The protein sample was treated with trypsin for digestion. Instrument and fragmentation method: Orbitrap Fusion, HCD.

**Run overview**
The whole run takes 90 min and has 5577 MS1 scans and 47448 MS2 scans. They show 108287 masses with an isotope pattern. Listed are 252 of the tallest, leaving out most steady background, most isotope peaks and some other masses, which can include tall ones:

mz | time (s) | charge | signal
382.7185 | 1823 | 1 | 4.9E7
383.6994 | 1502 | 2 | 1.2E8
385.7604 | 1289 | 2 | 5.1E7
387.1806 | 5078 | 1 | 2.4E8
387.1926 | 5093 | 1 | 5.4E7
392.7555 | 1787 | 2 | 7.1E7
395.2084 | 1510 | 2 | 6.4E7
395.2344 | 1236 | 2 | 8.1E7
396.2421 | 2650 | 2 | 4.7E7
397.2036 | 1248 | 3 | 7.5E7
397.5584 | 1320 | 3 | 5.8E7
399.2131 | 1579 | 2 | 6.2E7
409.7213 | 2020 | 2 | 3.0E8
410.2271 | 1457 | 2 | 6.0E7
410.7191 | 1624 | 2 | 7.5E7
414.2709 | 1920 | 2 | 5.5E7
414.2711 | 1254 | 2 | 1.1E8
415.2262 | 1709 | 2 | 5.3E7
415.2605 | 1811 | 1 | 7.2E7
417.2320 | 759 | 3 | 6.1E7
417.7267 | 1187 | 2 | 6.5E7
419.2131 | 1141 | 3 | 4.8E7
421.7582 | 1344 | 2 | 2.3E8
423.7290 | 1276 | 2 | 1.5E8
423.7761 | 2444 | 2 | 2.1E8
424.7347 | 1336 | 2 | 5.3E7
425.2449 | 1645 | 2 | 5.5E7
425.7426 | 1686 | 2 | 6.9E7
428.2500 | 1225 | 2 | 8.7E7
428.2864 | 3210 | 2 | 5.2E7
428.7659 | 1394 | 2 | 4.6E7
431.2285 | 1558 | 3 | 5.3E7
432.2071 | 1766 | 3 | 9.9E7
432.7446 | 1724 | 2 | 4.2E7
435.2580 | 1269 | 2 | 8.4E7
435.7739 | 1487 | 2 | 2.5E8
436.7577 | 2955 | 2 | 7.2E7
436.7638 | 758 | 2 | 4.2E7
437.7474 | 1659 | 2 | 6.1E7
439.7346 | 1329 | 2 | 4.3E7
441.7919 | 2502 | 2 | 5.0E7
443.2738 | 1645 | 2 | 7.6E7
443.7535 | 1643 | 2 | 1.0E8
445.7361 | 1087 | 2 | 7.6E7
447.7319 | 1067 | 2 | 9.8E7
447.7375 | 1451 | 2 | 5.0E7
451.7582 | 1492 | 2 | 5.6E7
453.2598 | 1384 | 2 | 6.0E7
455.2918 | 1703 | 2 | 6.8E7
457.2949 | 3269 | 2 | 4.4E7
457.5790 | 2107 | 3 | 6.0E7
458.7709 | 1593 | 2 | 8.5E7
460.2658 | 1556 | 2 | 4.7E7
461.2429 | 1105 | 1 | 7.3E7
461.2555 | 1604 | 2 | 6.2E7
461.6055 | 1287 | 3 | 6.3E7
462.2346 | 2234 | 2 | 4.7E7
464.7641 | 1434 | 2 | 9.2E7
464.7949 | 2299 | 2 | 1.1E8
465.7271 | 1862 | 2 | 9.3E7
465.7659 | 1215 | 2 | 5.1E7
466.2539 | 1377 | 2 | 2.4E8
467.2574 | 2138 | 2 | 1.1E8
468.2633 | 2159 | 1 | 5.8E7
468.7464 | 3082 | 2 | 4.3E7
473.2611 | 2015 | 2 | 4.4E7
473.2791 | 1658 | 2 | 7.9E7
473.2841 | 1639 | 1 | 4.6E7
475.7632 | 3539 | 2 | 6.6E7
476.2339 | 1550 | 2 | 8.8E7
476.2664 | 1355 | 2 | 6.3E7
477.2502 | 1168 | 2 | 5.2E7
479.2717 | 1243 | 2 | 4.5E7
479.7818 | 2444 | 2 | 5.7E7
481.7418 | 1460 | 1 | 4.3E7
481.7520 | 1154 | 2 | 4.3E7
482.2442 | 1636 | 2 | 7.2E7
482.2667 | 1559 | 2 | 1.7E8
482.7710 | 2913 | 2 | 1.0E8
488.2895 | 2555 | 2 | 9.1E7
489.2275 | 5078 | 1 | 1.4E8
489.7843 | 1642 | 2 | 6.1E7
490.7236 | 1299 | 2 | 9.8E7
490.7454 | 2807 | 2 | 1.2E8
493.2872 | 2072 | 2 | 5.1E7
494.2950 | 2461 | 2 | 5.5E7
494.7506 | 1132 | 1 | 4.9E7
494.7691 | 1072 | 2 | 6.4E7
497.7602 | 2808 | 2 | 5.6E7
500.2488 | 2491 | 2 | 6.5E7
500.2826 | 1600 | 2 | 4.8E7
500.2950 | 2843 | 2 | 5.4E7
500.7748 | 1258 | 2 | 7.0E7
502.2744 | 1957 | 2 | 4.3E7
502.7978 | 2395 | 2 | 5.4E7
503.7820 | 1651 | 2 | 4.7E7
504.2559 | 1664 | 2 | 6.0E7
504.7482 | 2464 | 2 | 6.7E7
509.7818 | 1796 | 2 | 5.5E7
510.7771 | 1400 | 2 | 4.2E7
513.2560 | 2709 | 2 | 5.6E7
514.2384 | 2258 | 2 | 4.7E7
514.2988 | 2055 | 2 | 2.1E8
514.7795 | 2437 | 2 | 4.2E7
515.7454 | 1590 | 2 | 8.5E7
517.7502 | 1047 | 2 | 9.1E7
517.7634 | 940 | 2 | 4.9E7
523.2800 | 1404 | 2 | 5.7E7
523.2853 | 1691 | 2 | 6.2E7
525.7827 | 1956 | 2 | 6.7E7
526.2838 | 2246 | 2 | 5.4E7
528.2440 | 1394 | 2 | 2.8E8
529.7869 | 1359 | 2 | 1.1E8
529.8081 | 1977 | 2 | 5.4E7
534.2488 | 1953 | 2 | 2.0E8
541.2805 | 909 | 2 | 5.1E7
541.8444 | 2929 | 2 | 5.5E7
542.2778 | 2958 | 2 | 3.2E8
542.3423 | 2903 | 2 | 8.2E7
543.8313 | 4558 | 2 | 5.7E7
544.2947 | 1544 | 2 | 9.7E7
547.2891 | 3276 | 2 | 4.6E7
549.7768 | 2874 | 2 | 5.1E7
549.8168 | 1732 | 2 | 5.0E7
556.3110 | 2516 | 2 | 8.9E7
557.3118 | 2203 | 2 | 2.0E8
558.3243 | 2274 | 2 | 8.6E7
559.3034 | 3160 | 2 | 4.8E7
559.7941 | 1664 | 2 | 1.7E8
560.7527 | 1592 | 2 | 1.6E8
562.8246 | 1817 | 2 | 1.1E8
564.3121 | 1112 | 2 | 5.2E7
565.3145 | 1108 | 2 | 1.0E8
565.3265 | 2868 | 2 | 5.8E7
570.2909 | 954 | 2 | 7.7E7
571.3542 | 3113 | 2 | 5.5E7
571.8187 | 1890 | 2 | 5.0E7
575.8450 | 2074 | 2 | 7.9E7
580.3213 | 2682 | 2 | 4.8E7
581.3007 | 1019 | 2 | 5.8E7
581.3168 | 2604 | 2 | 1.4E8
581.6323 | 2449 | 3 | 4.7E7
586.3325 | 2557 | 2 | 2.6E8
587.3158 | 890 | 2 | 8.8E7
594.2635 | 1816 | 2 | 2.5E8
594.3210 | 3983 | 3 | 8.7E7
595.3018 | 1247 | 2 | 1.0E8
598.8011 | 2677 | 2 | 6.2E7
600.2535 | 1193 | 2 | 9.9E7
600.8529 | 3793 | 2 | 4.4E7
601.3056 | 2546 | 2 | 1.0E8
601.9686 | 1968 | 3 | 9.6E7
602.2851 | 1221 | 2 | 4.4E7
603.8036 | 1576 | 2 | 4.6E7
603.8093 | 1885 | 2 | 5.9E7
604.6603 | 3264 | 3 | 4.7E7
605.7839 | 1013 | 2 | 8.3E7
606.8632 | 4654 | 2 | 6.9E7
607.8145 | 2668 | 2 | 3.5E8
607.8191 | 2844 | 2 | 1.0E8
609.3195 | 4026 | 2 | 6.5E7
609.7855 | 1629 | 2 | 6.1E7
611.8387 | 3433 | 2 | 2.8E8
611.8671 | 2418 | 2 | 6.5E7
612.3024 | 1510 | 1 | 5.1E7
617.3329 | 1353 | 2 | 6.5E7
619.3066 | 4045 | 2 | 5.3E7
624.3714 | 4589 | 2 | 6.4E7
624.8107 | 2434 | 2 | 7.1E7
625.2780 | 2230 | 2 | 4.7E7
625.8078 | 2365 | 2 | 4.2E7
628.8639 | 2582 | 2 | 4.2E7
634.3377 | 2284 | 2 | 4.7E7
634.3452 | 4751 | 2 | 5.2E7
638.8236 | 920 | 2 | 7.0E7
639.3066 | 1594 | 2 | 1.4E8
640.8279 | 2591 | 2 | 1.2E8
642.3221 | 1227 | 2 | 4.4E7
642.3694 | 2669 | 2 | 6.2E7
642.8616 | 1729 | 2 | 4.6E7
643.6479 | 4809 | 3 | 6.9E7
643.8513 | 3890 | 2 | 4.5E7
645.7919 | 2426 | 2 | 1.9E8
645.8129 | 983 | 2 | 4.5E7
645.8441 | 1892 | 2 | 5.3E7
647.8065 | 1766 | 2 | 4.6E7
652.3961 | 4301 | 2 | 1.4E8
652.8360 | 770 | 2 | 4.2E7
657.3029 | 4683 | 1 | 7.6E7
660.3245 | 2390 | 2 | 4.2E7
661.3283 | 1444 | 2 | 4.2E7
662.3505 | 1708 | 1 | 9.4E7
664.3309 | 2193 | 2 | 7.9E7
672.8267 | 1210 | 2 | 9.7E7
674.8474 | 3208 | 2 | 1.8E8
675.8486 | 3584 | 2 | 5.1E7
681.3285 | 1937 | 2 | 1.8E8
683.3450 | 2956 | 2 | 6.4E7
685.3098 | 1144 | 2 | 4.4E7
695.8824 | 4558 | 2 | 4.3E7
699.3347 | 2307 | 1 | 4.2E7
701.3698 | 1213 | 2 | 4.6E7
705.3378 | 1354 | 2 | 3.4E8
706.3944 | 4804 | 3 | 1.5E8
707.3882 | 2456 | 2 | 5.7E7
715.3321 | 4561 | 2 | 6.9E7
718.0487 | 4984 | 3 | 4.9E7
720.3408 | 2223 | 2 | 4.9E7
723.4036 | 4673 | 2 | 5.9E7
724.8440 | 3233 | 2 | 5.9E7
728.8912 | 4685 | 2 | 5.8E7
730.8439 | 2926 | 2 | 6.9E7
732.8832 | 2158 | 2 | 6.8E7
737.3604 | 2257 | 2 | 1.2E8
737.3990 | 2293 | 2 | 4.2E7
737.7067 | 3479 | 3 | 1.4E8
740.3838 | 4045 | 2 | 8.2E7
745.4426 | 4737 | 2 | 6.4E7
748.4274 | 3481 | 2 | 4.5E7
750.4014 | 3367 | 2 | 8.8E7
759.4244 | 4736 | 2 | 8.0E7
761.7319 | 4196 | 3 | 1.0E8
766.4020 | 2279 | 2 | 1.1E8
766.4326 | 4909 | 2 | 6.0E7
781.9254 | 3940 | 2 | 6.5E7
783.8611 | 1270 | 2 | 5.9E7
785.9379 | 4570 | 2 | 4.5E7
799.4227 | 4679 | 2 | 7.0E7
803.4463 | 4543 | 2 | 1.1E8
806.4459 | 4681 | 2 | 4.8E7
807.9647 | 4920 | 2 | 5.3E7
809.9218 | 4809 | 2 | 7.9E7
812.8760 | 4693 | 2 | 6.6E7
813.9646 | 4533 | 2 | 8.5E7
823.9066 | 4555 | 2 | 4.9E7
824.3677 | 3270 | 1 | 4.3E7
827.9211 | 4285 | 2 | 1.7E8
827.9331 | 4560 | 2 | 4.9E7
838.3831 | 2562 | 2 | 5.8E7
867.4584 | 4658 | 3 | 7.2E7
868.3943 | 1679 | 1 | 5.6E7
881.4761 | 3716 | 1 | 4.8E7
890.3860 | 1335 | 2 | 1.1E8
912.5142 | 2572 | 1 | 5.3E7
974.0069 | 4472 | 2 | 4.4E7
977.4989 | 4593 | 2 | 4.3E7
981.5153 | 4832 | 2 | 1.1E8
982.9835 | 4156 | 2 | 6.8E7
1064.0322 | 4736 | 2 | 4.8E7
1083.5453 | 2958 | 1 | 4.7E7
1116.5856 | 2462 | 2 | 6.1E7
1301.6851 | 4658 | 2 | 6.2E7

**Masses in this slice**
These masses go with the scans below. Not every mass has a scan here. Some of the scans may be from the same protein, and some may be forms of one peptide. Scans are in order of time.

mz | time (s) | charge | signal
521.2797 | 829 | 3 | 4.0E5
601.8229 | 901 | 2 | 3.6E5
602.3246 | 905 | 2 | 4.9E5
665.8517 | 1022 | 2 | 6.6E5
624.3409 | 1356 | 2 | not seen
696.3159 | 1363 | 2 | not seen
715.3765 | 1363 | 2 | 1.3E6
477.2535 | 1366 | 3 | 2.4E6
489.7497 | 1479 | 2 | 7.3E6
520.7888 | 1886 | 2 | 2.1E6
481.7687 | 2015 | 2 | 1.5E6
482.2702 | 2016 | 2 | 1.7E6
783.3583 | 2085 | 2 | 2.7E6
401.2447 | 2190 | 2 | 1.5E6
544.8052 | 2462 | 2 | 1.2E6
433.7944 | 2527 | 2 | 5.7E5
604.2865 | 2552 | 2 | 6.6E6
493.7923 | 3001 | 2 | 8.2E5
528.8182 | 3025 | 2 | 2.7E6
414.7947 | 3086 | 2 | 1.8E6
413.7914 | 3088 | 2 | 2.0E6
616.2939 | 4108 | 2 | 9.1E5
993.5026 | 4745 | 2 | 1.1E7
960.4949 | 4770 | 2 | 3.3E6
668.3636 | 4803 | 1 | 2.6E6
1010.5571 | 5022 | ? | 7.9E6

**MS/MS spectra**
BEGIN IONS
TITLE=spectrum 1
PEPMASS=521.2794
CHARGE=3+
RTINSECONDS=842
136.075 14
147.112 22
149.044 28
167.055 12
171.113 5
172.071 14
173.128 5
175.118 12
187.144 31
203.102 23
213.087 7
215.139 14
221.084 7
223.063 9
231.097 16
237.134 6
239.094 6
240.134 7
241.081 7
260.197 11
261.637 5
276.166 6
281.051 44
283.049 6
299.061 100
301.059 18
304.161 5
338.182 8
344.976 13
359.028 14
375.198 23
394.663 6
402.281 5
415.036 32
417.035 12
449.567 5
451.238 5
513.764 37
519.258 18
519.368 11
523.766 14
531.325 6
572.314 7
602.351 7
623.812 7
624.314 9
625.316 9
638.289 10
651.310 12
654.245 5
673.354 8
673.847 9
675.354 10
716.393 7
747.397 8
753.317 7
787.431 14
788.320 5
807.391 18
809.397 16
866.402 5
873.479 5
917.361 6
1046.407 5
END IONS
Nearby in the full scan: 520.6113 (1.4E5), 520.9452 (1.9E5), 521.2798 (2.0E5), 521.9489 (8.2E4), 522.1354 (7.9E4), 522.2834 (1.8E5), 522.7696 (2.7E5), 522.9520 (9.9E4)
Marked peaks: imm(Y) 136.075; y1+ 147.112; a2+ 187.144; b2+ 215.139; y3+ 402.281; y4+ 531.325; y10++ 623.812; y10++ isotope 624.314; y6+ 747.397
Peptide matches:
1) TLVHAYQSEEVRK as its M+2 isotope | 85%

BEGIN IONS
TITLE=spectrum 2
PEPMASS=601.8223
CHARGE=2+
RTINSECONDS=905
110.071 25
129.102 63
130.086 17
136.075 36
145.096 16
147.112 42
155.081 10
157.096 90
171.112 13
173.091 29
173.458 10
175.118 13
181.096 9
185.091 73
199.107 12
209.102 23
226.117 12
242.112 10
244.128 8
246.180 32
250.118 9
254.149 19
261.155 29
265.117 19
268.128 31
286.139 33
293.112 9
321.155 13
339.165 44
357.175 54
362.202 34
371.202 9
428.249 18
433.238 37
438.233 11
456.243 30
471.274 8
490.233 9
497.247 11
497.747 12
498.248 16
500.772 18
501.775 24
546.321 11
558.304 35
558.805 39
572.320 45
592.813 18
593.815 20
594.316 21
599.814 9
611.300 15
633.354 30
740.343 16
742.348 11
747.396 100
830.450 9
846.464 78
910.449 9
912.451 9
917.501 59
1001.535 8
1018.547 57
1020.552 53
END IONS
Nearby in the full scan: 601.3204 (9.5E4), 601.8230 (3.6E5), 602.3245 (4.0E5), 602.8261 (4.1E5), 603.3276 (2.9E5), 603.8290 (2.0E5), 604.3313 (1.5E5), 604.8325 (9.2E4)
Marked peaks: y1-H2O+ 129.102; y1-NH3+ 130.086; internal TA-CO 145.096; y1+ 147.112; internal TA-H2O 155.081; a2+ 157.096; internal AV 171.112; internal TA 173.091; internal PT-H2O 181.096; b2+ 185.091; internal PT 199.107; y2-NH3+ 244.128; y2+ 261.155; b3-H2O+ 268.128; b3+ 286.139; b4-H2O+ 339.165; b4+ 357.175; y3+ 362.202; a5+ 428.249; y4+ 433.238; b5-H2O+ 438.233; b5+ 456.243; y10-H2O++ 500.772; y5+ 546.321; y11++ 558.304; y11++ isotope 558.805; precursor-H2O++ 592.813; y6+ 633.354; y7+ 747.396; y8+ 846.464; y9+ 917.501; y10+ 1018.547
Peptide matches:
1) SPTAVNSLATNK | 99%

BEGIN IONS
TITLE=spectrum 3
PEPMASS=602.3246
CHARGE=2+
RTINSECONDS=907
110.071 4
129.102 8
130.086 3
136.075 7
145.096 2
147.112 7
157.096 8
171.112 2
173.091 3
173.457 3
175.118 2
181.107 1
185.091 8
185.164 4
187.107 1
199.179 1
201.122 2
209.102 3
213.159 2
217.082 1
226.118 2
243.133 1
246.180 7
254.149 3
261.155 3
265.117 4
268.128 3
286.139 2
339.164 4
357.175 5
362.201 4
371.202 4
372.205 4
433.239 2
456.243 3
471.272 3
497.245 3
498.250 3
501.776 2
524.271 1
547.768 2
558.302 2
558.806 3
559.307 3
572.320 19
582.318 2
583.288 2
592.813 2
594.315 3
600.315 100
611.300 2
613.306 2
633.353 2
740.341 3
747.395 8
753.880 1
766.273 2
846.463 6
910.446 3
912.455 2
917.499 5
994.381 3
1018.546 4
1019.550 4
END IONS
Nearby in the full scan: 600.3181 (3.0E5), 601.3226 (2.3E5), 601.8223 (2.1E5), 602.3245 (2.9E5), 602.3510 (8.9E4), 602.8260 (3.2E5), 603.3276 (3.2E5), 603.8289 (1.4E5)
Marked peaks: y1-H2O+ 129.102; y1-NH3+ 130.086; y1+ 147.112; a2+ 157.096; b2+ 185.091; y2+ 261.155; b3-H2O+ 268.128; b3+ 286.139; b4-H2O+ 339.164; b4+ 357.175; y3+ 362.201; y4+ 433.239; b5+ 456.243; y11++ 558.302; y11++ isotope 558.806; y11++ 2nd isotope 559.307; precursor-H2O++ 592.813; y6+ 633.353; y7+ 747.395; y8+ 846.463; y9+ 917.499; y10+ 1018.546; y10+ isotope 1019.550
Peptide matches:
1) SPTAVNSLATNK as its M+1 isotope | 99%

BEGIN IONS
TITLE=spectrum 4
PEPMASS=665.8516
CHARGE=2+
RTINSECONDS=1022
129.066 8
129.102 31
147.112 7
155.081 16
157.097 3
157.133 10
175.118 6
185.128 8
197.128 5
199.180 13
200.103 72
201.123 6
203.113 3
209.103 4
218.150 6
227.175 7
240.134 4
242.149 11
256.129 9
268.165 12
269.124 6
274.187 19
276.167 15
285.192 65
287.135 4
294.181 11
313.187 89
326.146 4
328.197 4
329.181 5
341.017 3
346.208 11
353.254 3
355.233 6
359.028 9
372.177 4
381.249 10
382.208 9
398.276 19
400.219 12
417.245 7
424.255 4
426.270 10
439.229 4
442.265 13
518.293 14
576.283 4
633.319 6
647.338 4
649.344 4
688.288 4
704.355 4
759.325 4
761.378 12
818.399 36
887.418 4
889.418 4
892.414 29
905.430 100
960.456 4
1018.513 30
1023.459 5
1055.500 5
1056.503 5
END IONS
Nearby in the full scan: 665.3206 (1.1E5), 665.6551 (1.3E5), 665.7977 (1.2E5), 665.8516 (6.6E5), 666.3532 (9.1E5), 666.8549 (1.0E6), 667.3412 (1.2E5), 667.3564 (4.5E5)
Marked peaks: b2+ 129.066; y1-H2O+ 129.102; y1+ 147.112; internal AL-CO 157.133; internal AL 185.128; internal LI-CO 199.180; b3+ 200.103; y2-NH3+ 201.123; y2+ 218.150; internal LI 227.175; internal GAL 242.149; a4+ 285.192; b4+ 313.187; y3-H2O+ 328.197; y3-NH3+ 329.181; y3+ 346.208; internal GALI 355.233; a5+ 398.276; y4-NH3+ 400.219; y4+ 417.245; b5+ 426.270; y5+ 518.293; y6+ 633.319; y7+ 704.355; y8+ 761.378; y9+ 818.399; y10-H2O+ 887.418; y10+ 905.430; y11+ 1018.513
Peptide matches:
1) AGALISGGADTAQAK | 99%

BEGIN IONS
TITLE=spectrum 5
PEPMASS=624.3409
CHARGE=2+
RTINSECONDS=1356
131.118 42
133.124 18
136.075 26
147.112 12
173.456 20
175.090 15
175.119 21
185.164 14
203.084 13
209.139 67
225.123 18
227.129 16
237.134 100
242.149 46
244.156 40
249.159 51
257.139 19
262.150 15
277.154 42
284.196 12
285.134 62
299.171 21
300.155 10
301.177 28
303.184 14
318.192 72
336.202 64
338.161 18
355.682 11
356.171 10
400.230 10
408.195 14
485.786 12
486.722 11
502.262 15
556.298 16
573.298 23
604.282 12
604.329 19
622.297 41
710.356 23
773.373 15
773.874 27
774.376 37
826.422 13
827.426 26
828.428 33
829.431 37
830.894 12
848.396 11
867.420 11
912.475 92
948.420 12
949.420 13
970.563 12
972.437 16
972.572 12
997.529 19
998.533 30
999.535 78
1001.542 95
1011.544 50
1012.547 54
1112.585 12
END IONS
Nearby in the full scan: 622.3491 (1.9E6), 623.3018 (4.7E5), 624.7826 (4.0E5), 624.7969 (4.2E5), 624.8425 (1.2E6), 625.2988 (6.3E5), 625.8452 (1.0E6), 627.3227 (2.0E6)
Marked peaks: y1+ 175.119; a2+ 209.139; b2+ 237.134; y2+ 262.150; b3-H2O+ 318.192; b3+ 336.202; y8+ 912.475; y9+ 1011.544; y9+ isotope 1012.547
Peptide matches:
1) HVVPIVPDESR | 90%
Further peaks fit a co-eluting peptide: YIMMHAPTER (2+), giving b2+ 277.154; b3+ 408.195; y4+ 502.262; y5+ 573.298; y6+ 710.356; y8+ 972.437

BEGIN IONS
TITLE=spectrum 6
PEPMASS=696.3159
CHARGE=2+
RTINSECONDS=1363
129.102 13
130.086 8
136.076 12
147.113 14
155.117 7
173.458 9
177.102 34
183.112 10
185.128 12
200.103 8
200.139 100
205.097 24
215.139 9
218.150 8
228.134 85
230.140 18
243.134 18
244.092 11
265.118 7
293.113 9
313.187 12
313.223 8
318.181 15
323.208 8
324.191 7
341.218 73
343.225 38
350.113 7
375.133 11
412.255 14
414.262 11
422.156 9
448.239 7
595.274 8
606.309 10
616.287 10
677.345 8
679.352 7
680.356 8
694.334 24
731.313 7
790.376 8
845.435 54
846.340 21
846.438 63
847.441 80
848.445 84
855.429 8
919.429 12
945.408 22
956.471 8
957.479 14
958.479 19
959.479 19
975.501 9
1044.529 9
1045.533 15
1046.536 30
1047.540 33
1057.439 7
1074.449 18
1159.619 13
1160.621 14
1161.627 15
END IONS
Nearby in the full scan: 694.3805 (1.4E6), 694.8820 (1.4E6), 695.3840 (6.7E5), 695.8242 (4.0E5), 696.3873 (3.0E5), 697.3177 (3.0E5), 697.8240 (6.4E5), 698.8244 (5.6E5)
Marked peaks: y1-H2O+ 129.102; y1-NH3+ 130.086; y1+ 147.113; a2+ 177.102; b2+ 205.097; b3+ 318.181; y5+ 616.287; y6+ 731.313; y7+ 846.340; y8+ 945.408; y9+ 1074.449
Peptide matches:
1) GFIEVDDHC[+57.0215]ATK | 90%

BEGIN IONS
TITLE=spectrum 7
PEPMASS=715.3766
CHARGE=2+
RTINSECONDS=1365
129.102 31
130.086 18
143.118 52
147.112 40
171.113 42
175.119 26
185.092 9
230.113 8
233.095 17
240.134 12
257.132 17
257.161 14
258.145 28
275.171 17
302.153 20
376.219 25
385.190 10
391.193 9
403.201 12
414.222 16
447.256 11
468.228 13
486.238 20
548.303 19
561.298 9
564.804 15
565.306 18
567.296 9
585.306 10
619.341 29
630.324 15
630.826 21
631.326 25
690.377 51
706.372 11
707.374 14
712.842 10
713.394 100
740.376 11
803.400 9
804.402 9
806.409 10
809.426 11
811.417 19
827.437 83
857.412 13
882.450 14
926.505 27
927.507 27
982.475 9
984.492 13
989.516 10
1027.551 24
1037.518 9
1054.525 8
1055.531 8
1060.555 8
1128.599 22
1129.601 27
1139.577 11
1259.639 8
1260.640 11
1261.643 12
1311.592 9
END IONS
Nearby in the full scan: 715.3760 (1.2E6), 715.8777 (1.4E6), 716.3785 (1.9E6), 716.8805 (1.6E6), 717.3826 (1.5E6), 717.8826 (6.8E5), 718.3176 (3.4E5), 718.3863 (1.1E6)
Marked peaks: y1-H2O+ 129.102; y1-NH3+ 130.086; a2+ 143.118; y1+ 147.112; b2+ 171.113; internal TQ 230.113; internal MT 233.095; y2-H2O+ 257.161; y2-NH3+ 258.145; y2+ 275.171; b3+ 302.153; y3+ 376.219; b4-H2O+ 385.190; b4+ 403.201; y8++ 414.222; y4+ 447.256; b5-H2O+ 486.238; y5+ 548.303; y11++ 564.804; y11++ isotope 565.306; b6-H2O+ 585.306; y6+ 619.341; y12++ 630.324; y12++ isotope 630.826; y12++ 2nd isotope 631.326; y7+ 690.377; precursor-H2O++ 706.372; b7+ 740.376; y8-H2O+ 809.426; b8+ 811.417; y8+ 827.437; b9+ 882.450; y9+ 926.505; y9+ isotope 927.507; y10+ 1027.551; b11+ 1054.525; b11+ isotope 1055.531; y11+ 1128.599; y11+ isotope 1129.601; y12+ 1259.639; y12+ isotope 1260.640; y12+ 2nd isotope 1261.643
Peptide matches:
1) GLMTTVHAATATQK | 99%

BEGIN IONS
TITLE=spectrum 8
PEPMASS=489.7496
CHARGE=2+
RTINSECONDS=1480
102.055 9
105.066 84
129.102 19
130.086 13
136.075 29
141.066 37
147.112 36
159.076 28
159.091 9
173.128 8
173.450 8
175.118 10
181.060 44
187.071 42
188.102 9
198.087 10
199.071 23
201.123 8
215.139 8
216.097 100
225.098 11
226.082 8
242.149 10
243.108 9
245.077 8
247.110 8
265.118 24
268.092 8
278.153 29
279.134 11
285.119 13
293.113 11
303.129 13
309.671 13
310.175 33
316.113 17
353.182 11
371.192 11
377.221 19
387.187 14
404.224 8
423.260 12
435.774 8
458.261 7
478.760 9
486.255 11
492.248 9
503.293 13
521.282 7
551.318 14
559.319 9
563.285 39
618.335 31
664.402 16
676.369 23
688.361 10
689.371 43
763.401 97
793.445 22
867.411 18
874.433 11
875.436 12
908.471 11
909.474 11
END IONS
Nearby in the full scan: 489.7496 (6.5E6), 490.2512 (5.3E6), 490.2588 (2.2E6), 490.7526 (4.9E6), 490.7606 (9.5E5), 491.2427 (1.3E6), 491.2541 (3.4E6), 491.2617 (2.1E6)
Marked peaks: y1-H2O+ 129.102; y1-NH3+ 130.086; y1+ 147.112; a2+ 188.102; b2-H2O+ 198.087; b2-NH3+ 199.071; b2+ 216.097; y2+ 278.153; b3-H2O+ 285.119; b3+ 303.129; y3+ 377.221; internal SIAD 387.187; y4+ 492.248; y5+ 563.285; y6+ 676.369; y7+ 763.401; y8-NH3+ 874.433; y8-NH3+ isotope 875.436
Peptide matches:
1) SQSIADVMK | 99%

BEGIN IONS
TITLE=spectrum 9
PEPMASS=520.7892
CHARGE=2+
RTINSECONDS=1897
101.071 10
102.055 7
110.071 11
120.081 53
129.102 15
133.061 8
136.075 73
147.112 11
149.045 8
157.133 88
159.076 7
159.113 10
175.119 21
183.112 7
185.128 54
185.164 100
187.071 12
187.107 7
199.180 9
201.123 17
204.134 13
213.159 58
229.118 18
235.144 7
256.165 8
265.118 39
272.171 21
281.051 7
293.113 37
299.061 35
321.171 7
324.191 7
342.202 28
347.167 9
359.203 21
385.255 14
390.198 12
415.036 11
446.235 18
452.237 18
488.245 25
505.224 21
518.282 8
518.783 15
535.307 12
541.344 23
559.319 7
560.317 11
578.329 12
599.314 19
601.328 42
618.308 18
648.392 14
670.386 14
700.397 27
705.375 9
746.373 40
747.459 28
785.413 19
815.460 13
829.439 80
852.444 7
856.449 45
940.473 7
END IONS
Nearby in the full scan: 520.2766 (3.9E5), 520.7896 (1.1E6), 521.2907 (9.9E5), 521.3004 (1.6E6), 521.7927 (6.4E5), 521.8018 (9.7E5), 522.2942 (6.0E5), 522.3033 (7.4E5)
Marked peaks: imm(E) 102.055; a2+ 157.133; y1+ 175.119; b2+ 185.128; b3+ 256.165; y2+ 272.171; y3+ 385.255; y5+ 541.344; y6+ 670.386; y7+ 785.413; y8+ 856.449
Peptide matches:
1) ALADEGVLPR | 99%
Further peaks fit a co-eluting peptide: LVEVLESPR (2+), giving b2+ 213.159; b3+ 342.202; y3+ 359.203; y4+ 488.245; y5+ 601.328; y6+ 700.397; y7+ 829.439

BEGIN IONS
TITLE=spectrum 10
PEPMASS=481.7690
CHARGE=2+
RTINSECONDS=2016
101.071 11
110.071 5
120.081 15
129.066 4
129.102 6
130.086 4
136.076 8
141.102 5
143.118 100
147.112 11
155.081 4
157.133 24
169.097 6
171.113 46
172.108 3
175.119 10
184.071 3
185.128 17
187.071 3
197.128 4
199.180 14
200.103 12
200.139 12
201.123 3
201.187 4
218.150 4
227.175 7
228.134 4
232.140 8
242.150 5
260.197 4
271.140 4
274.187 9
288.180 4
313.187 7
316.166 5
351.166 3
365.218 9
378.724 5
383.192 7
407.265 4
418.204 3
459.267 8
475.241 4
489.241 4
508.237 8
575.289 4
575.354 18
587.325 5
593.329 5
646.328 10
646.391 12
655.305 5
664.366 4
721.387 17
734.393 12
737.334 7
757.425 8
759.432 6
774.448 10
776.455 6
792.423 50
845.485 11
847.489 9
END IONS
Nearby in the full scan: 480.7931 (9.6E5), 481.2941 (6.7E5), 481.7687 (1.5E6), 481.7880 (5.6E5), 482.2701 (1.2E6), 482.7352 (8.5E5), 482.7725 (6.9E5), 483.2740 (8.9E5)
Marked peaks: internal AG-CO 101.071; imm(F) 120.081; internal AG 129.066; y1-H2O+ 129.102; y1-NH3+ 130.086; a2+ 143.118; y1+ 147.112; internal AL-CO 157.133; b2+ 171.113; internal AL 185.128; internal AGA 200.103; y2-H2O+ 200.139; y2-NH3+ 201.123; y2+ 218.150; internal VAG 228.134; b3+ 242.150; internal AGAL 313.187; y3+ 365.218; y5+ 593.329; y6+ 664.366; y7+ 721.387; y8+ 792.423
Peptide matches:
1) AVAGALDFAK | 99%

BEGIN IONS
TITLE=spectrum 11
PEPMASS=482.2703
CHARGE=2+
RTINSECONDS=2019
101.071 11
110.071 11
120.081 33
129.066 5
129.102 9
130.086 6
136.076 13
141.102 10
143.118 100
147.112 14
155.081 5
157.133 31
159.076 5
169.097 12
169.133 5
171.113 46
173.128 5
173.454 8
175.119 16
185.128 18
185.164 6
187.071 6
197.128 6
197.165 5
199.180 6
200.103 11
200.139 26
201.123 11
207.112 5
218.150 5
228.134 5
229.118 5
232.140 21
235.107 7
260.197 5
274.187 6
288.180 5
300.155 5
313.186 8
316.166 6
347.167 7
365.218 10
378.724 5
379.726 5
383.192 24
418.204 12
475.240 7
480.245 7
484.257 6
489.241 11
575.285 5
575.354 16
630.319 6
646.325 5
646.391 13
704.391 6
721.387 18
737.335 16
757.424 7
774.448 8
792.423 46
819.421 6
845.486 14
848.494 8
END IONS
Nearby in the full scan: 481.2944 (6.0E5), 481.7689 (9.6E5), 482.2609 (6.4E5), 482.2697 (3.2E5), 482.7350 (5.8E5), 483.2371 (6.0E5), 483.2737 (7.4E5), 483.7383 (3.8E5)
Marked peaks: imm(F) 120.081; y1-H2O+ 129.102; y1-NH3+ 130.086; a2+ 143.118; y1+ 147.112; b2+ 171.113; internal AGA 200.103; y2-H2O+ 200.139; y2-NH3+ 201.123; y2+ 218.150; internal VAG 228.134; internal ALD 300.155; internal AGAL 313.186; y3+ 365.218; y4+ 480.245; y7+ 721.387; y8+ 792.423
Peptide matches:
1) AVAGALDFAK as its M+1 isotope | 99%

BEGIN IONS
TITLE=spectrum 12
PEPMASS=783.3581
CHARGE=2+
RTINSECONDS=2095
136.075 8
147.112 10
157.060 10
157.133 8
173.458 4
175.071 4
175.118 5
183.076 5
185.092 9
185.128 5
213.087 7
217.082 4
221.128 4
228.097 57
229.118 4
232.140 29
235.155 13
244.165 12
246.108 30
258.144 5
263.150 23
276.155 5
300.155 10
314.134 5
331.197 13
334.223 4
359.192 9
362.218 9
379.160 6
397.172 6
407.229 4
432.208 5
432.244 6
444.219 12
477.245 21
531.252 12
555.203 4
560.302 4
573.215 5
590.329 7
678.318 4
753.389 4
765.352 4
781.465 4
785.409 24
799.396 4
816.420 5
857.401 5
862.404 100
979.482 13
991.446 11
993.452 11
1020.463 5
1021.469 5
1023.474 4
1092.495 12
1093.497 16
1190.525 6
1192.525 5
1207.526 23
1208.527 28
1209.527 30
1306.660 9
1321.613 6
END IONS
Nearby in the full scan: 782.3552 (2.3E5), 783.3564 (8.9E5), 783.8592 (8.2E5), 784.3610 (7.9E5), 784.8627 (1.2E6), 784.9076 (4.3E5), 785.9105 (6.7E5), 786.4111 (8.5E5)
Marked peaks: b2-H2O+ 157.060; internal AI-CO 157.133; b2+ 175.071; y1+ 175.118; internal PS 185.092; internal AI 185.128; internal PD 213.087; internal DT 217.082; b3-H2O+ 228.097; internal ID 229.118; y2+ 232.140; b3+ 246.108; internal AID 300.155; internal EPS 314.134; a4+ 331.197; b4+ 359.192; y4+ 444.219; y5+ 531.252; y6+ 678.318; y7+ 765.352; y8+ 862.404; y9+ 991.446; y10+ 1092.495; y10+ isotope 1093.497; y11+ 1207.526; y11+ isotope 1208.527; y11+ 2nd isotope 1209.527
Peptide matches:
1) SSAIDTEPSFSPDGR | 99%

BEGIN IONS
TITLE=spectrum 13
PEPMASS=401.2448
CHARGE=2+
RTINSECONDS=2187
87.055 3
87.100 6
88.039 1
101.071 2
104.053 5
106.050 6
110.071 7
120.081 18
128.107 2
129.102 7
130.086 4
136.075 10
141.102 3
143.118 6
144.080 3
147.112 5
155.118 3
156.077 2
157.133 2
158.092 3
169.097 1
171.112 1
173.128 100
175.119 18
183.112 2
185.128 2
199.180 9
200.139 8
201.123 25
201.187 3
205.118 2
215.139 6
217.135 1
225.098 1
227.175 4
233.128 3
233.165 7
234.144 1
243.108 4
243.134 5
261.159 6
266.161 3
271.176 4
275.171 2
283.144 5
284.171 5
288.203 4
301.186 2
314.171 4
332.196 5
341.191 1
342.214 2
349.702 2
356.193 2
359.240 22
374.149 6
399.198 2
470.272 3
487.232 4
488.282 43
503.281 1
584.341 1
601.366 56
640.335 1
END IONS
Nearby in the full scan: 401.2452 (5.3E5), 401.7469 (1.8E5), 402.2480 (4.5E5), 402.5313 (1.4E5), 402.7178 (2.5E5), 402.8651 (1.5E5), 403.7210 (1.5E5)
Marked peaks: internal AL-CO 157.133; y1-NH3+ 158.092; a2+ 173.128; y1+ 175.119; b2-H2O+ 183.112; internal AL 185.128; internal LI-CO 199.180; b2+ 201.123; internal IE-CO 215.139; internal LI 227.175; internal IE 243.134; y2-NH3+ 271.176; y2+ 288.203; y5++ 301.186; internal IEA 314.171; y3-NH3+ 342.214; y3+ 359.240; y4-H2O+ 470.272; y4+ 488.282; y5-NH3+ 584.341; y5+ 601.366
Peptide matches:
1) SLIEALR | 99%

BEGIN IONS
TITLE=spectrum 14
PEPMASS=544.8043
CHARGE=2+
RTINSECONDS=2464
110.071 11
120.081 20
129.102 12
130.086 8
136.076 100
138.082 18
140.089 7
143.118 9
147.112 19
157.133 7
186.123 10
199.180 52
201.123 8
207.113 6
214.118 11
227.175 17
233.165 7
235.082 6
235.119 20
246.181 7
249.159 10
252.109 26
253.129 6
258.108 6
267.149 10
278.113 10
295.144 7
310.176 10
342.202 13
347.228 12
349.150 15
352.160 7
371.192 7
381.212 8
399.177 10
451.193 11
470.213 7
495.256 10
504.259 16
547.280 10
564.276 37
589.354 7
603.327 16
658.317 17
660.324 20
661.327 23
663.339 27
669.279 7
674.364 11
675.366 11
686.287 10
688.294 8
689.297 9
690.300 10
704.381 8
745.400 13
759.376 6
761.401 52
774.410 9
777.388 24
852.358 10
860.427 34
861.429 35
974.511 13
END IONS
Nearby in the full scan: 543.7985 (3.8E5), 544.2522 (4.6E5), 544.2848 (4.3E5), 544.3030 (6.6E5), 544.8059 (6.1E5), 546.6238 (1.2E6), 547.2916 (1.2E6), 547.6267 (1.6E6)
Marked peaks: a2+ 199.180; b2+ 227.175; b3+ 342.202; y4+ 504.259; y5+ 603.327; y6+ 674.364; y6+ isotope 675.366; y7+ 745.400; y8+ 860.427; y8+ isotope 861.429
Peptide matches:
1) LLDAAVTMPR as its M+2 isotope | 99%

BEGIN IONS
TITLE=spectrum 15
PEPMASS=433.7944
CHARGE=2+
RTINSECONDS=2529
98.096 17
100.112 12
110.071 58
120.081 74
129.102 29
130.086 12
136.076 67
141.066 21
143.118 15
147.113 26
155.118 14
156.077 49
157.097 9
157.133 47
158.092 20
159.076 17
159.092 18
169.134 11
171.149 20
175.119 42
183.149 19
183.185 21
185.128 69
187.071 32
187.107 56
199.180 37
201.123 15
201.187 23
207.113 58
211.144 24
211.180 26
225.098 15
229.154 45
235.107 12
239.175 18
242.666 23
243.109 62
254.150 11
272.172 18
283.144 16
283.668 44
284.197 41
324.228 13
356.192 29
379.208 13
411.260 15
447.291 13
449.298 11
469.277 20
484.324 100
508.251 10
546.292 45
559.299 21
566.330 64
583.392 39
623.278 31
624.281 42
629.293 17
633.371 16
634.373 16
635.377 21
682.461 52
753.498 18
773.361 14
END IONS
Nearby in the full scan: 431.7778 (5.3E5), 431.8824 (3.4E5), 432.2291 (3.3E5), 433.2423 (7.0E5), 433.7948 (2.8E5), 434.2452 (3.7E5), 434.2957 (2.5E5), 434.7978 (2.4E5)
Marked peaks: a2+ 157.133; y1-NH3+ 158.092; y1+ 175.119; b2+ 185.128; y4++ 242.666; b3+ 284.197; y4+ 484.324; y5+ 583.392; y6+ 682.461; y7+ 753.498
Peptide matches:
1) LAVVPVLR | 99%

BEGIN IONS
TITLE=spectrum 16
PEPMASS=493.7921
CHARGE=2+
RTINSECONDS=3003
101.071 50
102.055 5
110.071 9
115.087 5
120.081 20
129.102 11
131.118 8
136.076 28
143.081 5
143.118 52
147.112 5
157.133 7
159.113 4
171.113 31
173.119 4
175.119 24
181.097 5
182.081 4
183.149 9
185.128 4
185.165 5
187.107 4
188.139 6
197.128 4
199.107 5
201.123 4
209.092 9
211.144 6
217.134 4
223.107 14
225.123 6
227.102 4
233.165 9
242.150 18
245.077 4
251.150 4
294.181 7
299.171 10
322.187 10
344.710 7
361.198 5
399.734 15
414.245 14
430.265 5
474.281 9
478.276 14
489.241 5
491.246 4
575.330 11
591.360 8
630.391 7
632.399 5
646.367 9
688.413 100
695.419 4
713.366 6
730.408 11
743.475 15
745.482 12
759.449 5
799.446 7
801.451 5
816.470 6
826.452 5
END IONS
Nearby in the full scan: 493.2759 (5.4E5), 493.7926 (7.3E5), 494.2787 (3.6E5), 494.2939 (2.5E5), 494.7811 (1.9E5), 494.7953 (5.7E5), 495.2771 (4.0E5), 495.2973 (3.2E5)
Marked peaks: imm(Q) 101.071; imm(F) 120.081; a2+ 143.118; b2+ 171.113; y1+ 175.119; internal PL-CO 183.149; internal PL 211.144; internal LQ 242.150; b3+ 299.171; y2+ 322.187; y6++ 344.710; y4+ 478.276; y5+ 591.360; y6+ 688.413; y7-NH3+ 799.446; y7+ 816.470
Peptide matches:
1) GLQPLGVFR | 99%

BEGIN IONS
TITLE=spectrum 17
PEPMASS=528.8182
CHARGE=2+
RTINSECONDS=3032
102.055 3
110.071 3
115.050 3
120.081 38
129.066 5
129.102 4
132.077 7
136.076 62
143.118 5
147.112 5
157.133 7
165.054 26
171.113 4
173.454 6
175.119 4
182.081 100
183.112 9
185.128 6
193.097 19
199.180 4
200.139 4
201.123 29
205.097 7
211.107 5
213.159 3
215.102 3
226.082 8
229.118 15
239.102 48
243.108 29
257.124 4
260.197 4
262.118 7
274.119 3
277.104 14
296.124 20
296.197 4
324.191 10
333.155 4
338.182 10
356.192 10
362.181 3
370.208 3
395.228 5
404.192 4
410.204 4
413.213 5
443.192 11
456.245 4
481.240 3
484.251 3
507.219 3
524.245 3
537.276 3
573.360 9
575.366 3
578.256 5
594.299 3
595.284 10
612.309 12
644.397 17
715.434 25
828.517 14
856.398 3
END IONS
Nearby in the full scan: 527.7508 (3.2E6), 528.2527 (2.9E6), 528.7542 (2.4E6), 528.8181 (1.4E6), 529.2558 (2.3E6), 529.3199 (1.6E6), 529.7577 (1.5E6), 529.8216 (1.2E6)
Marked peaks: a1+ 102.055; y1-H2O+ 129.102; y1+ 147.112; a2+ 201.123; b2-H2O+ 211.107; b2+ 229.118; y2+ 260.197; b3-H2O+ 324.191; b4-H2O+ 395.228; y5+ 573.360; y6+ 644.397; y7+ 715.434; y8+ 828.517
Peptide matches:
1) EVIAAAELLK | 99%

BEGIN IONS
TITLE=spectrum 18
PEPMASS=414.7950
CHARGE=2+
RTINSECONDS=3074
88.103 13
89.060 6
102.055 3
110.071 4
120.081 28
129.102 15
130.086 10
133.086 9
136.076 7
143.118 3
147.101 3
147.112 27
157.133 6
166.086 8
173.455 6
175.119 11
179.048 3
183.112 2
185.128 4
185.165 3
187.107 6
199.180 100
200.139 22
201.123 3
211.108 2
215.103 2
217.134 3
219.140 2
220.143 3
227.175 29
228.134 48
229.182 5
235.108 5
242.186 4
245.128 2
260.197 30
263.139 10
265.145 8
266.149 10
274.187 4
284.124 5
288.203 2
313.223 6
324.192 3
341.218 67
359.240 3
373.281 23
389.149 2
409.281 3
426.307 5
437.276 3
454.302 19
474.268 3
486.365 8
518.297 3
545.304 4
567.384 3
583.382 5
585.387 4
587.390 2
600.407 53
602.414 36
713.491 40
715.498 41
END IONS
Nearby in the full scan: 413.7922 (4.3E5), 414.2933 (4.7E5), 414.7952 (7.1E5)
Marked peaks: y1-H2O+ 129.102; y1-NH3+ 130.086; y1+ 147.112; a2+ 199.180; internal LN-CO 200.139; b2+ 227.175; internal LN 228.134; y2-H2O+ 242.186; y2+ 260.197; a3+ 313.223; b3-NH3+ 324.192; b3+ 341.218; y3+ 373.281; a4+ 426.307; b4-NH3+ 437.276; b4+ 454.302; y4+ 486.365; b5+ 567.384; y5-NH3+ 583.382; y5+ 600.407; y6+ 713.491
Peptide matches:
1) ILNILLK as its M+2 isotope | 99%

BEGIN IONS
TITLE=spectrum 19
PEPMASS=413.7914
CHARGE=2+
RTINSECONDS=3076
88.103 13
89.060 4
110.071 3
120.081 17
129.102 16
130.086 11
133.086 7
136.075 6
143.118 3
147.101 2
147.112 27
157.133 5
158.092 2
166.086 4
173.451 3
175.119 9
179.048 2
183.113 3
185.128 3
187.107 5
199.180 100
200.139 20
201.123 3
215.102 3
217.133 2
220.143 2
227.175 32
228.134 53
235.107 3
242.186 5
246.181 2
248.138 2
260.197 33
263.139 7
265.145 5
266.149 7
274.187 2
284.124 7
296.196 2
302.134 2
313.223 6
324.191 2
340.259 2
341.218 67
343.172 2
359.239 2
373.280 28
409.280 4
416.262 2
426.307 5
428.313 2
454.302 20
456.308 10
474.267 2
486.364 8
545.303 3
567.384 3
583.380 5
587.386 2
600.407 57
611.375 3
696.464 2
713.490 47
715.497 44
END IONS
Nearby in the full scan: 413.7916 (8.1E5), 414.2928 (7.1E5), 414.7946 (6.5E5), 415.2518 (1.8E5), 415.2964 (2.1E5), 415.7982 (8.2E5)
Marked peaks: y1-H2O+ 129.102; y1-NH3+ 130.086; y1+ 147.112; a2+ 199.180; internal LN-CO 200.139; b2+ 227.175; internal LN 228.134; y2-H2O+ 242.186; y2+ 260.197; a3+ 313.223; b3-NH3+ 324.191; internal ILL 340.259; b3+ 341.218; y3+ 373.280; a4+ 426.307; b4+ 454.302; y4+ 486.364; b5+ 567.384; y5-NH3+ 583.380; y5+ 600.407; y6-NH3+ 696.464; y6+ 713.490
Peptide matches:
1) ILNILLK | 99%

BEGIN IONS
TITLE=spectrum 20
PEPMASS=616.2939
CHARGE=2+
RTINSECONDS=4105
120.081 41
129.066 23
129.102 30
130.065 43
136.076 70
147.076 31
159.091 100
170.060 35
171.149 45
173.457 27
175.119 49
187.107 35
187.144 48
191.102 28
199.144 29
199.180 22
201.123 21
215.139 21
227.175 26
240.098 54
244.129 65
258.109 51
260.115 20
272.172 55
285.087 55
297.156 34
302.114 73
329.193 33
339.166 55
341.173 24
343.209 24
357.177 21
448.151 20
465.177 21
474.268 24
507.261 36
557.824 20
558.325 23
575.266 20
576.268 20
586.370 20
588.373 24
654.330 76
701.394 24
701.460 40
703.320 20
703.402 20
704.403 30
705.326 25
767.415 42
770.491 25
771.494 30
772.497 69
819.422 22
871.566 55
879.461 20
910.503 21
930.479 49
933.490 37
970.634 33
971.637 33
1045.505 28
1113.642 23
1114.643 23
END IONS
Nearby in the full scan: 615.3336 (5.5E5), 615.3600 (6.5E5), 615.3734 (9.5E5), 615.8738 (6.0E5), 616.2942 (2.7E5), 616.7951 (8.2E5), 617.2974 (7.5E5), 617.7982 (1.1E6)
Marked peaks: imm(F) 120.081; y1-H2O+ 129.102; imm(Y) 136.076; imm(W) 159.091; b2+ 302.114; b3+ 465.177; y4+ 507.261; y5+ 654.330; y6+ 767.415; y7+ 930.479; y8+ 1045.505
Peptide matches:
1) WDYIFSC[+57.0215]IK | 99%

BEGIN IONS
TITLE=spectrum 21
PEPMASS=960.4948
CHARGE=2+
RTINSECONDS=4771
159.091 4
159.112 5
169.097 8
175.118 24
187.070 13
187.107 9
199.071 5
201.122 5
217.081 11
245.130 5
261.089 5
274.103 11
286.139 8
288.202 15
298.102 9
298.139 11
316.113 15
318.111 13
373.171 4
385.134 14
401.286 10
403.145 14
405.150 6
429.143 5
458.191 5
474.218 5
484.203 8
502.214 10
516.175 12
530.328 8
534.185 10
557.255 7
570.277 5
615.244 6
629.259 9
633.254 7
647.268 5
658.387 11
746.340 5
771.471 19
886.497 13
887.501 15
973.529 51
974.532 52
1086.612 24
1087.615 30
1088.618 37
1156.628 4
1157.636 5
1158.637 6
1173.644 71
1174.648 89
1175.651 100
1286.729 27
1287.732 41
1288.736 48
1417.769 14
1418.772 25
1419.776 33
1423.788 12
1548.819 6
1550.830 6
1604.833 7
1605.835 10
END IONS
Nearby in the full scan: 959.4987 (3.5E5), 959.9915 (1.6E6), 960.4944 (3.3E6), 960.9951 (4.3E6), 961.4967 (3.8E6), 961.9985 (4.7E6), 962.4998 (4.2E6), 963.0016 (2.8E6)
Marked peaks: a2+ 159.112; b2-H2O+ 169.097; y1+ 175.118; b2+ 187.107; internal SEG 274.103; y2+ 288.202; internal EGE-H2O 298.102; b3-H2O+ 298.139; internal EGE 316.113; internal GEM 318.111; b4+ 373.171; y3+ 401.286; internal SEGE 403.145; a5+ 474.218; b5-H2O+ 484.203; b5+ 502.214; y4+ 530.328; b6-H2O+ 615.244; b6+ 633.254; y5+ 658.387; b7+ 746.340; y8+ 973.529; y8+ isotope 974.532; y9+ 1086.612; y9+ isotope 1087.615; y9+ 2nd isotope 1088.618; y10-NH3+ 1156.628; y10-NH3+ isotope 1157.636; y10-NH3+ 2nd isotope 1158.637; y10+ 1173.644; y10+ isotope 1174.648; y10+ 2nd isotope 1175.651; y11+ 1286.729; y11+ isotope 1287.732; y11+ 2nd isotope 1288.736; y12+ 1417.769; y12+ isotope 1418.772; y12+ 2nd isotope 1419.776
Peptide matches:
1) VSEGEMLSLTDVQEILR as its M+1 isotope | 99%

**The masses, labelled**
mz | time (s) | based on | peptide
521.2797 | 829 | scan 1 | TLVHAYQSEEVRK as its M+2 isotope
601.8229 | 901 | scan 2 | SPTAVNSLATNK
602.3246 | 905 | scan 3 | SPTAVNSLATNK as its M+1 isotope
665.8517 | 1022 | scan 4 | AGALISGGADTAQAK
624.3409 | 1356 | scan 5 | HVVPIVPDESR
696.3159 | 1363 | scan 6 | GFIEVDDHC[+57.0215]ATK
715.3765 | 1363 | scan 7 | GLMTTVHAATATQK
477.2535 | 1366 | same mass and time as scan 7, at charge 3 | GLMTTVHAATATQK
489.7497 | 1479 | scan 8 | SQSIADVMK
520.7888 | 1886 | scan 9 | ALADEGVLPR
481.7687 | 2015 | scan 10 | AVAGALDFAK
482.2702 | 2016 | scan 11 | AVAGALDFAK as its M+1 isotope
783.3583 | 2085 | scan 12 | SSAIDTEPSFSPDGR
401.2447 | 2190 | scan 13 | SLIEALR
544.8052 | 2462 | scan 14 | LLDAAVTMPR as its M+2 isotope
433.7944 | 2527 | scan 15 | LAVVPVLR
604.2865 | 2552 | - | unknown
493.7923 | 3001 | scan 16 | GLQPLGVFR
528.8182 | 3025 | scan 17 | EVIAAAELLK
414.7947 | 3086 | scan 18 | ILNILLK as its M+2 isotope
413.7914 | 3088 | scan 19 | ILNILLK
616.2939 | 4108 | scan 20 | WDYIFSC[+57.0215]IK
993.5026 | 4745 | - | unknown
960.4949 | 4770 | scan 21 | VSEGEMLSLTDVQEILR as its M+1 isotope
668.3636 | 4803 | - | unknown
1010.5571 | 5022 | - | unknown